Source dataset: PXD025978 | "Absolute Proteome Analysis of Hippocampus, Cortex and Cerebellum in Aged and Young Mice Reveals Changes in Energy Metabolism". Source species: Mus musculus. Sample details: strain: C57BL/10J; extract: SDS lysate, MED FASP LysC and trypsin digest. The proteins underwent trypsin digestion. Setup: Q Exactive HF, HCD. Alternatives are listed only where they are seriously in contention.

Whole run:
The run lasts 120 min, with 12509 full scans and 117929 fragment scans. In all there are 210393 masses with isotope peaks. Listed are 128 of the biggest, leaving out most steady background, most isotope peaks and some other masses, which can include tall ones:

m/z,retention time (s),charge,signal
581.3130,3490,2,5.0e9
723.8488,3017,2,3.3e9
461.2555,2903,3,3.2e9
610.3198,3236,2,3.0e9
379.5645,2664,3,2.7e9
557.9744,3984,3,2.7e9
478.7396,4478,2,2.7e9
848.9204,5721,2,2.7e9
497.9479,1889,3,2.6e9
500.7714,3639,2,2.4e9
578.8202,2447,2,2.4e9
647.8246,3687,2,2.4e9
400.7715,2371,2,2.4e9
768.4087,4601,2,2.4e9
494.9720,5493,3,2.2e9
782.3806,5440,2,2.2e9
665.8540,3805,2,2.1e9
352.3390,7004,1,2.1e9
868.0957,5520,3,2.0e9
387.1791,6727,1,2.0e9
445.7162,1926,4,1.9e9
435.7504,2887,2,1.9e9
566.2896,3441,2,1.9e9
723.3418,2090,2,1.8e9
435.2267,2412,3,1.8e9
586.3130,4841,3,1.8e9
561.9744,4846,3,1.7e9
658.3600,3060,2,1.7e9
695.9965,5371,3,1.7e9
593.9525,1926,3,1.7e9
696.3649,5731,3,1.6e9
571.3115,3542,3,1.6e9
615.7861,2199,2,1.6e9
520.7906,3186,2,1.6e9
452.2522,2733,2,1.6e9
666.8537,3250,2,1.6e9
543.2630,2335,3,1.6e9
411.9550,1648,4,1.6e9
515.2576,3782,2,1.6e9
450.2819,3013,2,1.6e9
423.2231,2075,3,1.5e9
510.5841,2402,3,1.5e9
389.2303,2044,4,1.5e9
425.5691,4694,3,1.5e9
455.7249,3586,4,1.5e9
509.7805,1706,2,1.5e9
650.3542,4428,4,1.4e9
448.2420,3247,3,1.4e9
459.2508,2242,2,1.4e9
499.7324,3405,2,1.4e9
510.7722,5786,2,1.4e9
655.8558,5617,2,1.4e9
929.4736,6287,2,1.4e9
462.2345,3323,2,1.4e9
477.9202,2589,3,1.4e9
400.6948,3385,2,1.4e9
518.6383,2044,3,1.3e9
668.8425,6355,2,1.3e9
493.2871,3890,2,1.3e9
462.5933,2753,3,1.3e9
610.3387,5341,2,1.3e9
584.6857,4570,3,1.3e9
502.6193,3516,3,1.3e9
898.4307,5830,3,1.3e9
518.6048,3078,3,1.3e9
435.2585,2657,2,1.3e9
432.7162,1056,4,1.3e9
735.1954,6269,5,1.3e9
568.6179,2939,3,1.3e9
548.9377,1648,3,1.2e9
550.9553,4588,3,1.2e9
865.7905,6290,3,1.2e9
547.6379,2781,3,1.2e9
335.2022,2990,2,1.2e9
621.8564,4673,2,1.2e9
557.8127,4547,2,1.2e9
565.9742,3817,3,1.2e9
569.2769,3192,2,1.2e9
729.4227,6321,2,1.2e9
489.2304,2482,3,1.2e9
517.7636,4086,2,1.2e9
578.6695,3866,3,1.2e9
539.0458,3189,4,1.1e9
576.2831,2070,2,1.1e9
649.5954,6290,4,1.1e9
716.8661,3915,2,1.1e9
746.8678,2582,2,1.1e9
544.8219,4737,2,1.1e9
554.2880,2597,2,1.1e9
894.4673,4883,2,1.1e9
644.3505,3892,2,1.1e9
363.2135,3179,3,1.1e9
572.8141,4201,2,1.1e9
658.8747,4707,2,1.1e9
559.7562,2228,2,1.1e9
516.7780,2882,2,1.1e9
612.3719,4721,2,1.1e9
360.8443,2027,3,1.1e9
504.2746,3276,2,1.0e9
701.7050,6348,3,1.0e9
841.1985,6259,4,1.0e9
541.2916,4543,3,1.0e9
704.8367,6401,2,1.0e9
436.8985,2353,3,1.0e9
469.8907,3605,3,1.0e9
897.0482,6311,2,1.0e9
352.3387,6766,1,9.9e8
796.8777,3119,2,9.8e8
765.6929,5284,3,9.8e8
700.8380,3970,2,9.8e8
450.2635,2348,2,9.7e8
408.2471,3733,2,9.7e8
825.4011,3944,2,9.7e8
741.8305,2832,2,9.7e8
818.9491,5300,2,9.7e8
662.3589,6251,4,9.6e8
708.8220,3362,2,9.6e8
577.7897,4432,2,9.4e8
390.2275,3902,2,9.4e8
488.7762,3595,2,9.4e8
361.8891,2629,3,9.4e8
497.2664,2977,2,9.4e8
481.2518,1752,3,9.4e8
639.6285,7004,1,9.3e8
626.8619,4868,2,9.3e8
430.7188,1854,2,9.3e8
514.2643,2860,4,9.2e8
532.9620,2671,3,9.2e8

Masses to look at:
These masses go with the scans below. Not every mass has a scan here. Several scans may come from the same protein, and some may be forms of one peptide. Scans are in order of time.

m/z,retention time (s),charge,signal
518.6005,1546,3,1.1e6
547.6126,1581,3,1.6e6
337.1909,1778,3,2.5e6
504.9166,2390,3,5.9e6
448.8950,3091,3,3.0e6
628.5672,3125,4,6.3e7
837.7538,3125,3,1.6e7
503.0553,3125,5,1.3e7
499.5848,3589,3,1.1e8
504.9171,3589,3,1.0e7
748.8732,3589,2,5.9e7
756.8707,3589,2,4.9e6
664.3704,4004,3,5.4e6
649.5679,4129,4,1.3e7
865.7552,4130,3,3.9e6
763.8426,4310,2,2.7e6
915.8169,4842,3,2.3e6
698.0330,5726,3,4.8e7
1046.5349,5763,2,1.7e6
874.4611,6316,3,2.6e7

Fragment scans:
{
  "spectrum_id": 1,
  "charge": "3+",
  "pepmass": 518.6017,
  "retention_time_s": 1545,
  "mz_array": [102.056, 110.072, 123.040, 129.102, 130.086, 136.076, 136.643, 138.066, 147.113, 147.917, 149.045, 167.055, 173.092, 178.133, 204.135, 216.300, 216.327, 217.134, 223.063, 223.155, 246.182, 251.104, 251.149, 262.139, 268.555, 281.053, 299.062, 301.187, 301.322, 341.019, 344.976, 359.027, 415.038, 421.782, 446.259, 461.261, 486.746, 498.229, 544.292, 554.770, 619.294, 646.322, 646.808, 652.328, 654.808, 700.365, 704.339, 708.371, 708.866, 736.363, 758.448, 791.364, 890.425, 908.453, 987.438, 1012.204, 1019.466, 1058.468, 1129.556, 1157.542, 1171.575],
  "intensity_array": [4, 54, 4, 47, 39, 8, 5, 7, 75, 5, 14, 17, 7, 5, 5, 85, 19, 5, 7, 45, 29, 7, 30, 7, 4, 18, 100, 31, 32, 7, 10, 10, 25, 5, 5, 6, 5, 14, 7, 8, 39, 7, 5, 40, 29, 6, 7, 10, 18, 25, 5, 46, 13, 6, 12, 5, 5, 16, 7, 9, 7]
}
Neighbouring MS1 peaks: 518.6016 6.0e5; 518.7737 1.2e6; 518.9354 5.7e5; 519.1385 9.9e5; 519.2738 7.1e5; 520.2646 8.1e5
Annotation: 147.113 [y1]; 246.182 [y2]; 446.259 [y4]; 544.292 [y9^2+]; 652.328 [y11^2+]; 708.866 [y12^2+]; 251.149 [b2]; 498.229 [b8^2+]; 554.770 [b9^2+]; 619.294 [b10^2+]; 654.808 [b11^2+]; 704.339 [b12^2+]; 129.102 [y1-18]; 130.086 [y1-17]; 700.365 [y12-17^2+]; 223.155 [a2]; 102.056 [imm(E)]; 110.072 [imm(H)]
Top hit: HISENREEIEAVK - secure
Source protein: Guanine deaminase (Gda, Q9R111)

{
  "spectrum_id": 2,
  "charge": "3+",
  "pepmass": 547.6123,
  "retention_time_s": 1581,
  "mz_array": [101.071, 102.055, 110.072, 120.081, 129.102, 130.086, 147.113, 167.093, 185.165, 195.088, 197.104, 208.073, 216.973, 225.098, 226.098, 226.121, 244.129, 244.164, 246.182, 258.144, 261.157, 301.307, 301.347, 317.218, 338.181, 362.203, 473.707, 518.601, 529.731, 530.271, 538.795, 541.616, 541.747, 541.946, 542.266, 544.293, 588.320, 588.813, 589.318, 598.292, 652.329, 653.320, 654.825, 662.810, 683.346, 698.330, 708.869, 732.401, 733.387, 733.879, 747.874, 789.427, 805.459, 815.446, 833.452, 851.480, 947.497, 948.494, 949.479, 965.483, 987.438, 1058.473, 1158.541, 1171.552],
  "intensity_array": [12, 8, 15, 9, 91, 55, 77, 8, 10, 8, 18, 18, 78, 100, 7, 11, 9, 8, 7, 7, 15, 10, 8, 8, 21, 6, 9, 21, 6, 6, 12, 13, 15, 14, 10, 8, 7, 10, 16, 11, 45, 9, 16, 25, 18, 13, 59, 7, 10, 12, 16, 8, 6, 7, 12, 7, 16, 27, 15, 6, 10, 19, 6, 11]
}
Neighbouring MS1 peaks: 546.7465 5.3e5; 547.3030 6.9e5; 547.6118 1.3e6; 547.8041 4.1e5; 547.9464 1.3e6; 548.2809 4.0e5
Compared with scan 1, this peptide measures about 87.03 Da heavier. Shared peaks include that scan's y1, y2, y9^2+, y11^2+ and y12^2+. Shifted by that mass, divided by the ion's charge: that scan's b2 to 338.181 (b3 here), b8^2+ to 541.747 (b9^2+ here), b9^2+ to 598.292 (b10^2+ here), b10^2+ to 662.810 (b11^2+ here), b11^2+ to 698.330 (b12^2+ here).
Annotation: 147.113 [y1]; 246.182 [y2]; 317.218 [y3]; 544.293 [y9^2+]; 652.329 [y11^2+]; 708.869 [y12^2+]; 518.601 [y13^3+]; 225.098 [b2]; 338.181 [b3]; 541.747 [b9^2+]; 598.292 [b10^2+]; 662.810 [b11^2+]; 698.330 [b12^2+]; 129.102 [y1-18]; 130.086 [y1-17]; 197.104 [a2]; 541.616 [prec-18^3+]; 102.055 [imm(E)]; 110.072 [imm(H)]; 541.946 [prec-18^3+ M+1]
Top hit: SHISENREEIEAVK - secure
Source protein: Guanine deaminase (Gda, Q9R111)

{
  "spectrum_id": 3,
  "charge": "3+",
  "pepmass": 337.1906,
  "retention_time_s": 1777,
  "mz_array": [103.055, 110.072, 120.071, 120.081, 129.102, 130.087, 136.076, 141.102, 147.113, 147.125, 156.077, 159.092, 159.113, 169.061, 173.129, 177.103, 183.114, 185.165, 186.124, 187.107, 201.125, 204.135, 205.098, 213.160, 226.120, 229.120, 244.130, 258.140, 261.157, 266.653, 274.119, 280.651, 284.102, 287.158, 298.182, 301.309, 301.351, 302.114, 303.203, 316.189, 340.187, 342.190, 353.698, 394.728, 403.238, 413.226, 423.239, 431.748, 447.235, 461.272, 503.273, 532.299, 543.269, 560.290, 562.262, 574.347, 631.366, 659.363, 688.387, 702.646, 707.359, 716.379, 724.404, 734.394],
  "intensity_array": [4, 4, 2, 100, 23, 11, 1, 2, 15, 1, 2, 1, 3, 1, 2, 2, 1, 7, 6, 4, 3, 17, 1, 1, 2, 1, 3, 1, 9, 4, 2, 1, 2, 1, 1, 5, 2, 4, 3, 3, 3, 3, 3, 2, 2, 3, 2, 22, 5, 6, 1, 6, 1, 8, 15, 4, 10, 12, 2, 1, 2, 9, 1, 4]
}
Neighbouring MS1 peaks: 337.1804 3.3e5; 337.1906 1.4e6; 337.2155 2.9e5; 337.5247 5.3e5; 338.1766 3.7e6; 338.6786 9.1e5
Annotation: 147.113 [y1]; 204.135 [y2]; 303.203 [y3]; 261.157 [y5^2+]; 403.238 [y7^2+]; 431.748 [y8^2+]; 205.098 [b2]; 560.290 [b5]; 280.651 [b5^2+]; 707.359 [b6]; 129.102 [y1-18]; 130.087 [y1-17]; 186.124 [y2-18]; 187.107 [y2-17]; 394.728 [y7-17^2+]; 423.239 [y8-17^2+]; 543.269 [b5-17]; 177.103 [a2]; 532.299 [a5]; 342.190 [int GQR]; 413.226 [int GQRA]; 503.273 [int QRAF]; 120.081 [imm(F)]
Top hit: FGQRAFVGK - secure
Source protein: Guanine deaminase (Gda, Q9R111)

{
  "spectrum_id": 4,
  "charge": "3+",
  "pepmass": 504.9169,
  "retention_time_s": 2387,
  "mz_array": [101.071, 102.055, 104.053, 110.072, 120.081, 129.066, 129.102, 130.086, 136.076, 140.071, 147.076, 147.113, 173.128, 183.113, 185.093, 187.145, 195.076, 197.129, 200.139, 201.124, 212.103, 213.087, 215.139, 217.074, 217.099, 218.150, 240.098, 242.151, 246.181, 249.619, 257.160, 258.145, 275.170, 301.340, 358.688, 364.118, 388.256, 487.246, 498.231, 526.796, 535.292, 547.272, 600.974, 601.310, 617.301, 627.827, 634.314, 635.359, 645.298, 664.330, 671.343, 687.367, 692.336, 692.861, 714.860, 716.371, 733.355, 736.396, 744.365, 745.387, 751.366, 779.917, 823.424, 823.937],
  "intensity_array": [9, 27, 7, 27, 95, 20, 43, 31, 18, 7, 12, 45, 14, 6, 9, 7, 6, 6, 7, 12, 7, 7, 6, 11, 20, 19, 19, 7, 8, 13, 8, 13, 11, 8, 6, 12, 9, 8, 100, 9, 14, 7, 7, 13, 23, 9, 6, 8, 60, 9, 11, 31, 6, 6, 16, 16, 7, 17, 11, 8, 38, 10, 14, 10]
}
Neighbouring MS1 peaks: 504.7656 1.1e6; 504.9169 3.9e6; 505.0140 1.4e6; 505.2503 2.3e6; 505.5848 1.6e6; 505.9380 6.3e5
Annotation: 147.113 [y1]; 275.170 [y2]; 388.256 [y3]; 535.292 [y4]; 664.330 [y5]; 751.366 [y6]; 129.102 [y1-18]; 130.086 [y1-17]; 257.160 [y2-18]; 258.145 [y2-17]; 687.367 [y6-64]; 733.355 [y6-18]; 213.087 [b2-18]; 498.231 [b4-18]; 249.619 [b4-18^2+]; 645.298 [b5-18]; 744.365 [b6-18]; 102.055 [a1]; 242.151 [int LQ]; 364.118 [int SEM[Oxidation]]; 101.071 [imm(Q)]; 104.053 [imm(M)]; 120.081 [imm(F)]
Top hit: ETERFVSEM[Oxidation]LQK - secure
Source protein: Guanine deaminase (Gda, Q9R111)

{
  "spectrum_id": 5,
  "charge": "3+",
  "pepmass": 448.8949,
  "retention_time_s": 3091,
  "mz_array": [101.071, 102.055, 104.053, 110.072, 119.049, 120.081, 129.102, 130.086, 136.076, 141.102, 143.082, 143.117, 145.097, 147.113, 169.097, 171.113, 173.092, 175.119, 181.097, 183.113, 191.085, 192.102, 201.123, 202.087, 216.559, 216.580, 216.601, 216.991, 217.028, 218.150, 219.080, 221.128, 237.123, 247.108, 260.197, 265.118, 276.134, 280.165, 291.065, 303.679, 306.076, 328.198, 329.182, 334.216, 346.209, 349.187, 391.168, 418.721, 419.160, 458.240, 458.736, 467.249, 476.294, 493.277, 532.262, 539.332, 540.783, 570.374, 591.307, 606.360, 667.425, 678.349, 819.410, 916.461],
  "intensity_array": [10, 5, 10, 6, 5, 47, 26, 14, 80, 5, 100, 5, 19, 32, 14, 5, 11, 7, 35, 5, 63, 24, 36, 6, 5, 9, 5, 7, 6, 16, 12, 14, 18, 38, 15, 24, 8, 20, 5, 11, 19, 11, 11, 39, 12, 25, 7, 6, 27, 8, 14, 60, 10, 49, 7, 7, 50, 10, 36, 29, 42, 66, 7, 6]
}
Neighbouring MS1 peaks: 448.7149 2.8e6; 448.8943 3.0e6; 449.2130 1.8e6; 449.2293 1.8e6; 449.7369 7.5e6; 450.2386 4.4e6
Annotation: 175.119 [y1]; 303.679 [y4^2+]; 418.721 [y6^2+]; 467.249 [y7^2+]; 540.783 [y8^2+]; 591.307 [y9^2+]; 265.118 [b2]; 819.410 [y6-17]; 916.461 [y7-17]; 458.240 [y7-18^2+]; 458.736 [y7-17^2+]; 247.108 [b2-18]; 237.123 [a2]; 101.071 [imm(Q)]; 102.055 [imm(E)]; 120.081 [imm(F)]; 136.076 [imm(Y)]
Top hit: YTFPTEQRFR - secure
Source protein: Guanine deaminase (Gda, Q9R111)

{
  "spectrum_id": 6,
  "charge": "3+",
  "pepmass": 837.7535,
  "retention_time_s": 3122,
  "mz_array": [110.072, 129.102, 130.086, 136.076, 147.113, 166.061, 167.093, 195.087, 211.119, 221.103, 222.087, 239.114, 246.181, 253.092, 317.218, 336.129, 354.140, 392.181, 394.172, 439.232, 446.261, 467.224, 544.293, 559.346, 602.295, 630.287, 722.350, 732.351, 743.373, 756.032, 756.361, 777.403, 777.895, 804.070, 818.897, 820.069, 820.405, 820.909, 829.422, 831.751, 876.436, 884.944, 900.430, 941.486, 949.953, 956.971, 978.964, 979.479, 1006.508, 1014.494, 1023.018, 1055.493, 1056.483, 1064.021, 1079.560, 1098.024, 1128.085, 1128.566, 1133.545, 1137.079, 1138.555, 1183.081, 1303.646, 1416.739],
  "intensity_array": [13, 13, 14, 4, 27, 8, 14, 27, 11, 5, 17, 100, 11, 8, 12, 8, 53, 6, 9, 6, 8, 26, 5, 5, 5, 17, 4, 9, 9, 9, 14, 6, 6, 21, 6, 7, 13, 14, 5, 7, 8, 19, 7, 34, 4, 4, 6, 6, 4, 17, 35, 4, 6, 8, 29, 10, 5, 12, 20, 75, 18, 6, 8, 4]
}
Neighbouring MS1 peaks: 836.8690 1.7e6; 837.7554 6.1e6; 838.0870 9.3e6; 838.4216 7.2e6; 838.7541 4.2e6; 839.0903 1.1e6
Against scan 2, the neutral mass is about 870.42 Da heavier. Shared peaks include that scan's y1, y2, y3 and y9^2+. Shifted by that mass, divided by the ion's charge: scan 2's b11^2+ to 1098.024 (b18^2+ here), b12^2+ to 1133.545 (b19^2+ here).
Annotation: 147.113 [y1]; 246.181 [y2]; 317.218 [y3]; 446.261 [y4]; 559.346 [y5]; 544.293 [y9^2+]; 1303.646 [y11]; 1416.739 [y12]; 777.403 [y13^2+]; 820.909 [y14^2+]; 884.944 [y15^2+]; 941.486 [y16^2+]; 1023.018 [y17^2+]; 1079.560 [y18^2+]; 1137.079 [y19^2+]; 804.070 [y20^3+]; 239.114 [b2]; 354.140 [b3]; 467.224 [b4]; 630.287 [b5]; 743.373 [b6]; 1098.024 [b18^2+]; 1133.545 [b19^2+]; 1183.081 [b20^2+]; 129.102 [y1-18]; 130.086 [y1-17]; 876.436 [y15-17^2+]; 1128.566 [y19-17^2+]; 221.103 [b2-18]; 336.129 [b3-18]; 211.119 [a2]; 439.232 [a4]; 602.295 [a5]; 831.751 [prec-18^3+]; 253.092 [int HD]; 392.181 [int DLY]; 110.072 [imm(H)]; 136.076 [imm(Y)]
Top hit: THDLYIQSHISENREEIEAVK - secure
Source protein: Guanine deaminase (Gda, Q9R111)

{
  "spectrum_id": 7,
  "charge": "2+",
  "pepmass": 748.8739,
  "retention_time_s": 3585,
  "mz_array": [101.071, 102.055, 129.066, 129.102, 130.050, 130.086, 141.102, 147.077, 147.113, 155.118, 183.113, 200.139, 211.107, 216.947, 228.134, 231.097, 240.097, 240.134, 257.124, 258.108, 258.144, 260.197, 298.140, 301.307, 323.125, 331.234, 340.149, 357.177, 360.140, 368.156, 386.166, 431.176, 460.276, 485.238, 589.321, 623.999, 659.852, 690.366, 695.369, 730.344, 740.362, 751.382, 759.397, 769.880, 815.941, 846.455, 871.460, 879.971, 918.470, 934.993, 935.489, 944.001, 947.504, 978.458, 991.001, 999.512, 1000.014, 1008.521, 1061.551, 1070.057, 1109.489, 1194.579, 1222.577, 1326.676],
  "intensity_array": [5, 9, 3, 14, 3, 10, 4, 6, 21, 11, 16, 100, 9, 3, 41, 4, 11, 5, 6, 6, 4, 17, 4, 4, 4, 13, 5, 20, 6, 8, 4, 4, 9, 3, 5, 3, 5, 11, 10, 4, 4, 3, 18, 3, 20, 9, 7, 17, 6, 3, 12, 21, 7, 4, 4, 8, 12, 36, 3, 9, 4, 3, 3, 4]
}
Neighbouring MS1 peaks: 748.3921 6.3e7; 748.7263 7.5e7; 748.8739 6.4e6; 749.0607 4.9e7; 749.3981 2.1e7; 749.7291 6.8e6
Annotation: 147.113 [y1]; 231.097 [b2]; 360.140 [b3]; 978.458 [b8]; 1109.489 [b9]; 1222.577 [b10]; 129.102 [y1-18]; 130.086 [y1-17]; 258.144 [y2-17]; 102.055 [a1]; 1194.579 [a10]; 740.362 [prec-17^2+]; 101.071 [imm(Q)]
Top hit: ETERFVSEMLQK - probable
Source protein: Guanine deaminase (Gda, Q9R111)

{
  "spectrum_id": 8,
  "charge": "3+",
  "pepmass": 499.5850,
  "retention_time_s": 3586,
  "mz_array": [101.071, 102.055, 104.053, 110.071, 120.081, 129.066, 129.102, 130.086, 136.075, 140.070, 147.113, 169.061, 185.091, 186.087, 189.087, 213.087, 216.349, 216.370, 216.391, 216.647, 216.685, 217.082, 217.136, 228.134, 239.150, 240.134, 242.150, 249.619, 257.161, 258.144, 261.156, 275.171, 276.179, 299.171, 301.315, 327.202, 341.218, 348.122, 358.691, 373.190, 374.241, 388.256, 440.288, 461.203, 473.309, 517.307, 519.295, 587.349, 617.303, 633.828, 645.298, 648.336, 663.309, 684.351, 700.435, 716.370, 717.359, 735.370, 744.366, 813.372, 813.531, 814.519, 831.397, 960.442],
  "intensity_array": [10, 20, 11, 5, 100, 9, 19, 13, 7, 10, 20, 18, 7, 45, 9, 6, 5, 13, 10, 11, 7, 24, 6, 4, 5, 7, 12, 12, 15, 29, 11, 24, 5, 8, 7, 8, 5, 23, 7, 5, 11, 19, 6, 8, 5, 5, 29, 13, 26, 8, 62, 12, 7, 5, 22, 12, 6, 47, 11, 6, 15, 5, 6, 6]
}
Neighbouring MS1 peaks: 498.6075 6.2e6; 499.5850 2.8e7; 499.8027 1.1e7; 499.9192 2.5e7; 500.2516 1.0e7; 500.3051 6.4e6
Against scan 4, the neutral mass is about 16.00 Da lighter. The peaks in common include scan 4's y1, y2 and y3. Shifted by that mass: that scan's y4 to 519.295, y5 to 648.336, y6 to 735.370.
Annotation: 147.113 [y1]; 275.171 [y2]; 388.256 [y3]; 519.295 [y4]; 648.336 [y5]; 735.370 [y6]; 633.828 [y10^2+]; 684.351 [y11^2+]; 663.309 [b5]; 129.102 [y1-18]; 130.086 [y1-17]; 257.161 [y2-18]; 258.144 [y2-17]; 717.359 [y6-18]; 213.087 [b2-18]; 249.619 [b4-18^2+]; 645.298 [b5-18]; 744.366 [b6-18]; 831.397 [b7-18]; 960.442 [b8-18]; 102.055 [a1]; 189.087 [int SE-28]; 217.082 [int SE]; 242.150 [int LQ]; 348.122 [int SEM]; 373.190 [int MLQ]; 461.203 [int SEML]; 101.071 [imm(Q)]; 104.053 [imm(M)]; 120.081 [imm(F)]
Top hit: ETERFVSEMLQK - secure
Source protein: Guanine deaminase (Gda, Q9R111)
Looks chimeric with: GQIINVLNK/2 at m/z 499.80, with 186.087 [b2]; 261.156 [y2]; 299.171 [b3]; 374.241 [y3]; 473.309 [y4]; 587.349 [y5]; 700.435 [y6]

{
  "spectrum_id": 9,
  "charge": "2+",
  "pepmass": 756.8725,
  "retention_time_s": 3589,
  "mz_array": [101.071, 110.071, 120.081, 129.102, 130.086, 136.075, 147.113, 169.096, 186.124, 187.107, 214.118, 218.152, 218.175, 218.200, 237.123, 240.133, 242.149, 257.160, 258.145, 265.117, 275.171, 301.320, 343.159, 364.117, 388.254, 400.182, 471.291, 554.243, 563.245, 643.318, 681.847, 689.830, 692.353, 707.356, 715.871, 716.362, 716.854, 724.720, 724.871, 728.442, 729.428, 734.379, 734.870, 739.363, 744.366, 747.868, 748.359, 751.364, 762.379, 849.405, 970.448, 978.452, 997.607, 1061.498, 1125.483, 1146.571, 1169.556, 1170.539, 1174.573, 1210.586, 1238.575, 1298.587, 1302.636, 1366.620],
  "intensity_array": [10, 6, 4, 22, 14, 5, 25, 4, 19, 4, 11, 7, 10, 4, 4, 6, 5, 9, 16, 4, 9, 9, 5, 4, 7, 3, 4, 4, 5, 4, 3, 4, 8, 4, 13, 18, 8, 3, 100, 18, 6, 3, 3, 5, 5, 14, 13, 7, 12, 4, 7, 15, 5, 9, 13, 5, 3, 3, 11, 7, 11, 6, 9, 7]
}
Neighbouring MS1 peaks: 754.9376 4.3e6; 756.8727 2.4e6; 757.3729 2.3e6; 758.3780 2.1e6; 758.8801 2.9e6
The same neutral mass as scan 4, in a different charge state, but 20 min later. The peaks in common include scan 4's y1, y2, y3 and y6.
Annotation: 147.113 [y1]; 275.171 [y2]; 388.254 [y3]; 751.364 [y6]; 692.353 [y11^2+]; 762.379 [b6]; 849.405 [b7]; 978.452 [b8]; 1125.483 [b9]; 563.245 [b9^2+]; 1238.575 [b10]; 1366.620 [b11]; 129.102 [y1-18]; 130.086 [y1-17]; 257.160 [y2-18]; 258.145 [y2-17]; 471.291 [y4-64]; 744.366 [b6-18]; 554.243 [b9-18^2+]; 1174.573 [b10-64]; 1302.636 [b11-64]; 734.379 [a6]; 724.871 [prec-64^2+]; 747.868 [prec-18^2+]; 748.359 [prec-17^2+]; 364.117 [int SEM[Oxidation]]; 101.071 [imm(Q)]; 120.081 [imm(F)]
Top hit: ETERFVSEM[Oxidation]LQK - secure
Source protein: Guanine deaminase (Gda, Q9R111)

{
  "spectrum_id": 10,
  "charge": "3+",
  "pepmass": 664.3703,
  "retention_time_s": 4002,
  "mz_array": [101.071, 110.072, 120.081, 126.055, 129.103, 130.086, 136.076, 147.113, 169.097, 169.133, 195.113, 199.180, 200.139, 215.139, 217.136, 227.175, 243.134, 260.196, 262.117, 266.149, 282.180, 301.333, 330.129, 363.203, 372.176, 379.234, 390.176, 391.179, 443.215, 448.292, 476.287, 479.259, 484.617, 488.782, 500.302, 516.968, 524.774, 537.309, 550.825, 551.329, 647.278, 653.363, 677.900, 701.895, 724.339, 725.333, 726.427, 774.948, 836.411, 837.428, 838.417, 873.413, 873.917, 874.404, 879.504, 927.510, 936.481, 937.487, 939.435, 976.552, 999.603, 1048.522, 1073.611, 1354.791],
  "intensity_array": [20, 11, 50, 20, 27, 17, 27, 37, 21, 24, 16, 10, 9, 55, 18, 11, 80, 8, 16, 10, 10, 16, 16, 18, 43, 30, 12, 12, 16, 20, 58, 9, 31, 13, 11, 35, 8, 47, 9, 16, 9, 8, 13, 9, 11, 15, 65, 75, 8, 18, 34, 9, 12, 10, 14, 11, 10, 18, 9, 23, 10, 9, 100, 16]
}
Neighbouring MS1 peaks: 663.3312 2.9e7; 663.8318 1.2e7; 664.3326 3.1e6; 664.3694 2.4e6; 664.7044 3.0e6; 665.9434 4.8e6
Annotation: 147.113 [y1]; 879.504 [y8]; 976.552 [y9]; 488.782 [y9^2+]; 1073.611 [y10]; 537.309 [y10^2+]; 1354.791 [y13]; 677.900 [y13^2+]; 726.427 [y14^2+]; 774.948 [y15^2+]; 243.134 [b2]; 372.176 [b3]; 443.215 [b4]; 129.103 [y1-18]; 130.086 [y1-17]; 215.139 [a2]; 169.097 [int AP]; 195.113 [int PP]; 266.149 [int APP]; 282.180 [int PAL]; 330.129 [int EEA]; 363.203 [int APPP]; 379.234 [int PPAL]; 476.287 [int PPPAL]
Top hit: LEEAPPPALPPPPRPVADK - secure
Source protein: Muscarinic acetylcholine receptor M4 (Chrm4, P32211)

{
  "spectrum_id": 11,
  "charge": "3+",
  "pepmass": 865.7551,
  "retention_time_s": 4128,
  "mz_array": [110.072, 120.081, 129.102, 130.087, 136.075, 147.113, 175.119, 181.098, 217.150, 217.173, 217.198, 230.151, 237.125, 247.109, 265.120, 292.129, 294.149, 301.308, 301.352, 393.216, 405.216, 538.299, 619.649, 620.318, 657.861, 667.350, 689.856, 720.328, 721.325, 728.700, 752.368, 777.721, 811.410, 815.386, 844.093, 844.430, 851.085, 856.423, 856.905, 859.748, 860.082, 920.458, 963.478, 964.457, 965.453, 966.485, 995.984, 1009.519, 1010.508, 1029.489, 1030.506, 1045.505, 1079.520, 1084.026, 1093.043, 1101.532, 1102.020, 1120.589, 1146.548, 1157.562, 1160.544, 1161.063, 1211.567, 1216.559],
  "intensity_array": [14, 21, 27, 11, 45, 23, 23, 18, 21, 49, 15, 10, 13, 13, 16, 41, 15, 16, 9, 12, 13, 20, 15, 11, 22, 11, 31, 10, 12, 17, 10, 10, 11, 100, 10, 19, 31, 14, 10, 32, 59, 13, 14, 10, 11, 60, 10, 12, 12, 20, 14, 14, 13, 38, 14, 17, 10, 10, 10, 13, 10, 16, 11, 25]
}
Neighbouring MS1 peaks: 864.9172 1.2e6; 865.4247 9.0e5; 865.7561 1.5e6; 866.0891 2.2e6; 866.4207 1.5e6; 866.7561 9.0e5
Annotation: 175.119 [y1]; 538.299 [y4]; 667.350 [y5]; 966.485 [y8]; 728.700 [y18^3+]; 777.721 [y19^3+]; 265.120 [b2]; 815.386 [b13^2+]; 1029.489 [b17^2+]; 1160.544 [b19^2+]; 920.458 [y15-17^2+]; 1084.026 [y18-17^2+]; 1157.562 [y19-17^2+]; 247.109 [b2-18]; 721.325 [b6-18]; 856.423 [b14-17^2+]; 237.125 [a2]; 859.748 [prec-18^3+]; 860.082 [prec-17^3+]; 120.081 [imm(F)]; 136.075 [imm(Y)]
Top hit: YTFPTEQRFRSTDVAEEVYTR - probable
Source protein: Guanine deaminase (Gda, Q9R111)

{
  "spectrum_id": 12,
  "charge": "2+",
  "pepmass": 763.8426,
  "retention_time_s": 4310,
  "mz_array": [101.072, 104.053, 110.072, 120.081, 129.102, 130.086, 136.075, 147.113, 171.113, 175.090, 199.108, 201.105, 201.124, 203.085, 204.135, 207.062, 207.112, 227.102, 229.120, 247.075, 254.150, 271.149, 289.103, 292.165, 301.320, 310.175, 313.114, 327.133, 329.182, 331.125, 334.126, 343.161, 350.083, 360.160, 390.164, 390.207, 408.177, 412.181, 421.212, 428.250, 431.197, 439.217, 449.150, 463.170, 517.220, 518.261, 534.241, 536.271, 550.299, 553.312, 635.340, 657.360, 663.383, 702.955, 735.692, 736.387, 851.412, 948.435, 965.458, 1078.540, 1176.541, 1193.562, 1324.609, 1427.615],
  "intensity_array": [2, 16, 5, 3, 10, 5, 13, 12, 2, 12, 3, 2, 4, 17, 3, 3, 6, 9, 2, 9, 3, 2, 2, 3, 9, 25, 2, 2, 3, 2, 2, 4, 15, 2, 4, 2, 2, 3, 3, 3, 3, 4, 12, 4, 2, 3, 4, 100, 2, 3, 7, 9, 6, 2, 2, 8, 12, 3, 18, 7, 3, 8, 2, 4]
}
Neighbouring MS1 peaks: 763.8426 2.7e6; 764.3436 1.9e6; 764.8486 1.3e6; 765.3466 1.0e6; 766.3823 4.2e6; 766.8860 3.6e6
Annotation: 147.113 [y1]; 310.175 [y2]; 439.217 [y3]; 536.271 [y4]; 635.340 [y5]; 736.387 [y6]; 851.412 [y7]; 965.458 [y8]; 1078.540 [y9]; 1193.562 [y10]; 1324.609 [y11]; 1427.615 [y12]; 203.085 [b2]; 334.126 [b3]; 449.150 [b4]; 129.102 [y1-18]; 130.086 [y1-17]; 292.165 [y2-18]; 421.212 [y3-18]; 518.261 [y4-18]; 948.435 [y8-17]; 1176.541 [y10-17]; 175.090 [a2]; 199.108 [int PE-28]; 201.124 [int TV]; 227.102 [int PE]; 247.075 [int MD]; 313.114 [int NDT-18]; 331.125 [int NDT]; 343.161 [int DLN]; 350.083 [int CMD]; 360.160 [int MDL]; 390.164 [int PEY]; 463.170 [int CMDL]; 104.053 [imm(M)]; 136.075 [imm(Y)]
Top hit: VCMDLNDTVPEYK - probable
Source protein: Guanine deaminase (Gda, Q9R111)

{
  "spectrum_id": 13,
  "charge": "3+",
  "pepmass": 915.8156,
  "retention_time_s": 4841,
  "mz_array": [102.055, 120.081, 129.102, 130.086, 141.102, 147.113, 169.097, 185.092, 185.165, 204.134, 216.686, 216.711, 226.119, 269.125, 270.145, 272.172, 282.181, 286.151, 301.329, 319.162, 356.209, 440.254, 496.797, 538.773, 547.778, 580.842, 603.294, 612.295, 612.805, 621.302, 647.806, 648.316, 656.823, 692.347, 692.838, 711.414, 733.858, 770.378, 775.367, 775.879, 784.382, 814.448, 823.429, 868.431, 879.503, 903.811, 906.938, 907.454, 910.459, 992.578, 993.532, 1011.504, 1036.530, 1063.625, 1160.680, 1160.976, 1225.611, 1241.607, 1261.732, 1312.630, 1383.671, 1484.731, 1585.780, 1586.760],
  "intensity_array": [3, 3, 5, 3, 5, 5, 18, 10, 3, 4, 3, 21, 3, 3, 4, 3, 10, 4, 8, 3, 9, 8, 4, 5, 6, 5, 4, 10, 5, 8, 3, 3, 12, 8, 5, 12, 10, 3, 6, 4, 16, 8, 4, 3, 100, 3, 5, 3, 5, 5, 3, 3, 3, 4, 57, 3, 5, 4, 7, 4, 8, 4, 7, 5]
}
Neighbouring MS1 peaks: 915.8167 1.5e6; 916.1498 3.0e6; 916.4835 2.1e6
Annotation: 272.172 [y2]; 711.414 [y6]; 356.209 [y6^2+]; 879.503 [y8]; 440.254 [y8^2+]; 992.578 [y9]; 496.797 [y9^2+]; 1063.625 [y10]; 1160.680 [y11]; 580.842 [y11^2+]; 1261.732 [y12]; 286.151 [b2]; 823.429 [b7]; 910.459 [b8]; 1011.504 [b9]; 1241.607 [b11]; 621.302 [b11^2+]; 1312.630 [b12]; 656.823 [b12^2+]; 1383.671 [b13]; 692.347 [b13^2+]; 1484.731 [b14]; 1585.780 [b15]; 269.125 [b2-17]; 547.778 [b10-18^2+]; 612.295 [b11-18^2+]; 647.806 [b12-18^2+]; 648.316 [b12-17^2+]; 733.858 [b14-18^2+]; 784.382 [b15-18^2+]; 868.431 [b17-18^2+]; 102.055 [a1]; 141.102 [int PA-28]; 169.097 [int PA]; 226.119 [int QP]; 270.145 [int TPA]; 282.181 [int PAL]
Top hit: ERPPTELSTTEAATTPALPAPTLQPR - secure
Source protein: Muscarinic acetylcholine receptor M4 (Chrm4, P32211)

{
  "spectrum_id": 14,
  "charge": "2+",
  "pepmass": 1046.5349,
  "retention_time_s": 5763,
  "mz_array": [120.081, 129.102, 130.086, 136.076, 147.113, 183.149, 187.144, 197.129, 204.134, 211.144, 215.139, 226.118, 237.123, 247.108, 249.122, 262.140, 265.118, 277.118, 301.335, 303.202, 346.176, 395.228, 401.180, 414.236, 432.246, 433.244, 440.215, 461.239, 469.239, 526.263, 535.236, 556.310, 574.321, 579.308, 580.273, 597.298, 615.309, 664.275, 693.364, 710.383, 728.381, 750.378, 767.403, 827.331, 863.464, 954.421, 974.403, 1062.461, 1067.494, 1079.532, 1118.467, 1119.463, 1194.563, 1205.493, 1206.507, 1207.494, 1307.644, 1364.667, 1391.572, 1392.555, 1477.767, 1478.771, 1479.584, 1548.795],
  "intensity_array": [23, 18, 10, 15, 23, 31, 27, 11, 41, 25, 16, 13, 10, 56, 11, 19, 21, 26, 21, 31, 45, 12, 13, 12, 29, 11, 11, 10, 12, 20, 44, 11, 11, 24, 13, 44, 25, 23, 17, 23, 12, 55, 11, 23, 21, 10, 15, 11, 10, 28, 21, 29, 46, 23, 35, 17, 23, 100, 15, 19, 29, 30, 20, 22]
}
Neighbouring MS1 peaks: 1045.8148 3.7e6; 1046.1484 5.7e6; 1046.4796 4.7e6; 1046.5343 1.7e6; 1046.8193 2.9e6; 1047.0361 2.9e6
Annotation: 147.113 [y1]; 204.134 [y2]; 303.202 [y3]; 432.246 [y4]; 579.308 [y5]; 693.364 [y6]; 750.378 [y7]; 863.464 [y8]; 1079.532 [y10]; 1194.563 [y11]; 1307.644 [y12]; 1364.667 [y13]; 1477.767 [y14]; 1548.795 [y15]; 215.139 [b2]; 615.309 [b7]; 728.381 [b8]; 129.102 [y1-18]; 130.086 [y1-17]; 414.236 [y4-18]; 197.129 [b2-18]; 526.263 [b6-18]; 597.298 [b7-18]; 710.383 [b8-18]; 767.403 [b9-18]; 187.144 [a2]; 249.122 [int FE-28]; 277.118 [int FE]; 120.081 [imm(F)]; 1478.771 [y14 M+1]
Top hit: TLGGSQALGLDSEIGNFEVGK - secure
Source protein: Guanine deaminase (Gda, Q9R111)

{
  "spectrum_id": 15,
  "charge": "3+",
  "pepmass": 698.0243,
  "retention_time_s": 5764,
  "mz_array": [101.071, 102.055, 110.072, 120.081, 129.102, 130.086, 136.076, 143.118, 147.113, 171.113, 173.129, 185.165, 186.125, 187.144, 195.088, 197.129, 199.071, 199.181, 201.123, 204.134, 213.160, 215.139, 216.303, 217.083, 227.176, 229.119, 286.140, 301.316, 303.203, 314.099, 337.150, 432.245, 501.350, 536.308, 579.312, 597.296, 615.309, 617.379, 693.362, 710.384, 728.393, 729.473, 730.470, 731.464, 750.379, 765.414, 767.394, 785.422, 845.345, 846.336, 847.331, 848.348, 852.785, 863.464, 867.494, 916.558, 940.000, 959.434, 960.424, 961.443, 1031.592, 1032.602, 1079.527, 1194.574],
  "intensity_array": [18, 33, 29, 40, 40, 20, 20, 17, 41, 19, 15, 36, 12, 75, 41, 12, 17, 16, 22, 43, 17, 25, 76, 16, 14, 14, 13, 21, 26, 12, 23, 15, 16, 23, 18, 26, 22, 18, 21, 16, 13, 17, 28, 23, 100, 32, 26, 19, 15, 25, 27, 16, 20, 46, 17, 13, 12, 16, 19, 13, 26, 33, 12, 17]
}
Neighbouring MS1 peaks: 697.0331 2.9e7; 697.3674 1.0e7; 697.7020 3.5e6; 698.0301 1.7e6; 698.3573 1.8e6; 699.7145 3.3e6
The same neutral mass as scan 14, at another charge and at about the same time. Shared peaks include scan 14's y3, y4, y5, y6, y7, y8, y10 and y11.
Annotation: 147.113 [y1]; 204.134 [y2]; 303.203 [y3]; 432.245 [y4]; 579.312 [y5]; 693.362 [y6]; 750.379 [y7]; 863.464 [y8]; 1079.527 [y10]; 1194.574 [y11]; 215.139 [b2]; 615.309 [b7]; 728.393 [b8]; 785.422 [b9]; 129.102 [y1-18]; 130.086 [y1-17]; 186.125 [y2-18]; 197.129 [b2-18]; 597.296 [b7-18]; 710.384 [b8-18]; 187.144 [a2]; 143.118 [int LG-28]; 171.113 [int LG]; 199.071 [int SE-18]; 201.123 [int LD-28]; 217.083 [int SE]; 229.119 [int LD]; 286.140 [int GLD]; 101.071 [imm(Q)]; 102.055 [imm(E)]; 120.081 [imm(F)]
Top hit: TLGGSQALGLDSEIGNFEVGK - secure
Source protein: Guanine deaminase (Gda, Q9R111)

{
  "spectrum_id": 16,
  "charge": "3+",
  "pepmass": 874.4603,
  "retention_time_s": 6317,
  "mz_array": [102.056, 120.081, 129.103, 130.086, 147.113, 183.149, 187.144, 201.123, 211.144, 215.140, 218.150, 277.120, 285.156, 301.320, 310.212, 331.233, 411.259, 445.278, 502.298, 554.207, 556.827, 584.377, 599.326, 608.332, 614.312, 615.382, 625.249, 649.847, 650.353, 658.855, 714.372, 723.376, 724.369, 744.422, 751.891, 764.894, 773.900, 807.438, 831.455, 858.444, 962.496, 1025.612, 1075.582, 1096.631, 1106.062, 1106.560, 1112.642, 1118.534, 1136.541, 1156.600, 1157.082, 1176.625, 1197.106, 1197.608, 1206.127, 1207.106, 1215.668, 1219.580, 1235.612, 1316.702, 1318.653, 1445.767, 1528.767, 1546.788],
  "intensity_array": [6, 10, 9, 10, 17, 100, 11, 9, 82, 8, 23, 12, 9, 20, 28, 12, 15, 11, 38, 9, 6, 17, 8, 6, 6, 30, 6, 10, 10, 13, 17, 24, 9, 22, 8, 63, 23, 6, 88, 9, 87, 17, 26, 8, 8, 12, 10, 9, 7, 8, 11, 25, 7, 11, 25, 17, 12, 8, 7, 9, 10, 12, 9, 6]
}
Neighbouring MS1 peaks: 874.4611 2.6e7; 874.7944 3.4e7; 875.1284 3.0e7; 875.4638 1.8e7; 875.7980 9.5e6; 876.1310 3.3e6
Annotation: 147.113 [y1]; 218.150 [y2]; 331.233 [y3]; 445.278 [y4]; 502.298 [y5]; 615.382 [y6]; 744.422 [y7]; 831.455 [y8]; 962.496 [y9]; 1075.582 [y10]; 1176.625 [y11]; 1106.062 [y20^2+]; 1206.127 [y22^2+]; 211.144 [b2]; 310.212 [b3]; 411.259 [b4]; 1025.612 [b9]; 1112.642 [b10]; 556.827 [b10^2+]; 608.332 [b11^2+]; 1316.702 [b12]; 658.855 [b12^2+]; 723.376 [b13^2+]; 1546.788 [b14]; 773.900 [b14^2+]; 129.103 [y1-18]; 130.086 [y1-17]; 201.123 [y2-17]; 1197.106 [y22-18^2+]; 1197.608 [y22-17^2+]; 599.326 [b11-18^2+]; 649.847 [b12-18^2+]; 714.372 [b13-18^2+]; 764.894 [b14-18^2+]; 183.149 [a2]; 187.144 [int TL-28]; 215.140 [int TL]; 285.156 [int LGN]; 102.056 [imm(E)]; 120.081 [imm(F)]; 650.353 [b12-18^2+ M+1]; 1106.560 [y20^2+ M+1]
Top hit: PIVTPRFTLSCTETLMSELGNIAK - secure
Source protein: Guanine deaminase (Gda, Q9R111)

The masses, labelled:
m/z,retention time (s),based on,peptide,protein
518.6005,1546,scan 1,HISENREEIEAVK,Gda
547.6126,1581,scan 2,SHISENREEIEAVK,Gda
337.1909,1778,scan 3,FGQRAFVGK,Gda
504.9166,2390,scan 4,ETERFVSEM[Oxidation]LQK,Gda
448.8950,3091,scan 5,YTFPTEQRFR,Gda
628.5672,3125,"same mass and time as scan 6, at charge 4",THDLYIQSHISENREEIEAVK,Gda
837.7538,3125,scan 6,THDLYIQSHISENREEIEAVK,Gda
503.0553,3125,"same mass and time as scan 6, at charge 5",THDLYIQSHISENREEIEAVK,Gda
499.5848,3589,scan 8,ETERFVSEMLQK,Gda
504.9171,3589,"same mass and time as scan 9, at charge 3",ETERFVSEM[Oxidation]LQK,Gda
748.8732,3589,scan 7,ETERFVSEMLQK,Gda
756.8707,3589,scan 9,ETERFVSEM[Oxidation]LQK,Gda
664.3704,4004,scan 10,LEEAPPPALPPPPRPVADK,Chrm4
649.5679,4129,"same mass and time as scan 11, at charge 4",YTFPTEQRFRSTDVAEEVYTR,Gda
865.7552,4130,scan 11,YTFPTEQRFRSTDVAEEVYTR,Gda
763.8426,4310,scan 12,VCMDLNDTVPEYK,Gda
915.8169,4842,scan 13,ERPPTELSTTEAATTPALPAPTLQPR,Chrm4
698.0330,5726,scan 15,TLGGSQALGLDSEIGNFEVGK,Gda
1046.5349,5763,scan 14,TLGGSQALGLDSEIGNFEVGK,Gda
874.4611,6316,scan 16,PIVTPRFTLSCTETLMSELGNIAK,Gda

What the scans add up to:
- Scans 1, 2, 3, 4, 5, 6, 7, 8, 9, 11, 12, 14, 15 and 16: 10 peptides of Guanine deaminase (Gda, Q9R111). These scans cover residues 106-126, 160-181, 190-201, 208-252 and 373-393 of its 454 residues.
- Scans 10 and 13: 2 peptides of Muscarinic acetylcholine receptor M4 (Chrm4, P32211). These scans cover residues 271-289 and 306-331 of its 479 residues.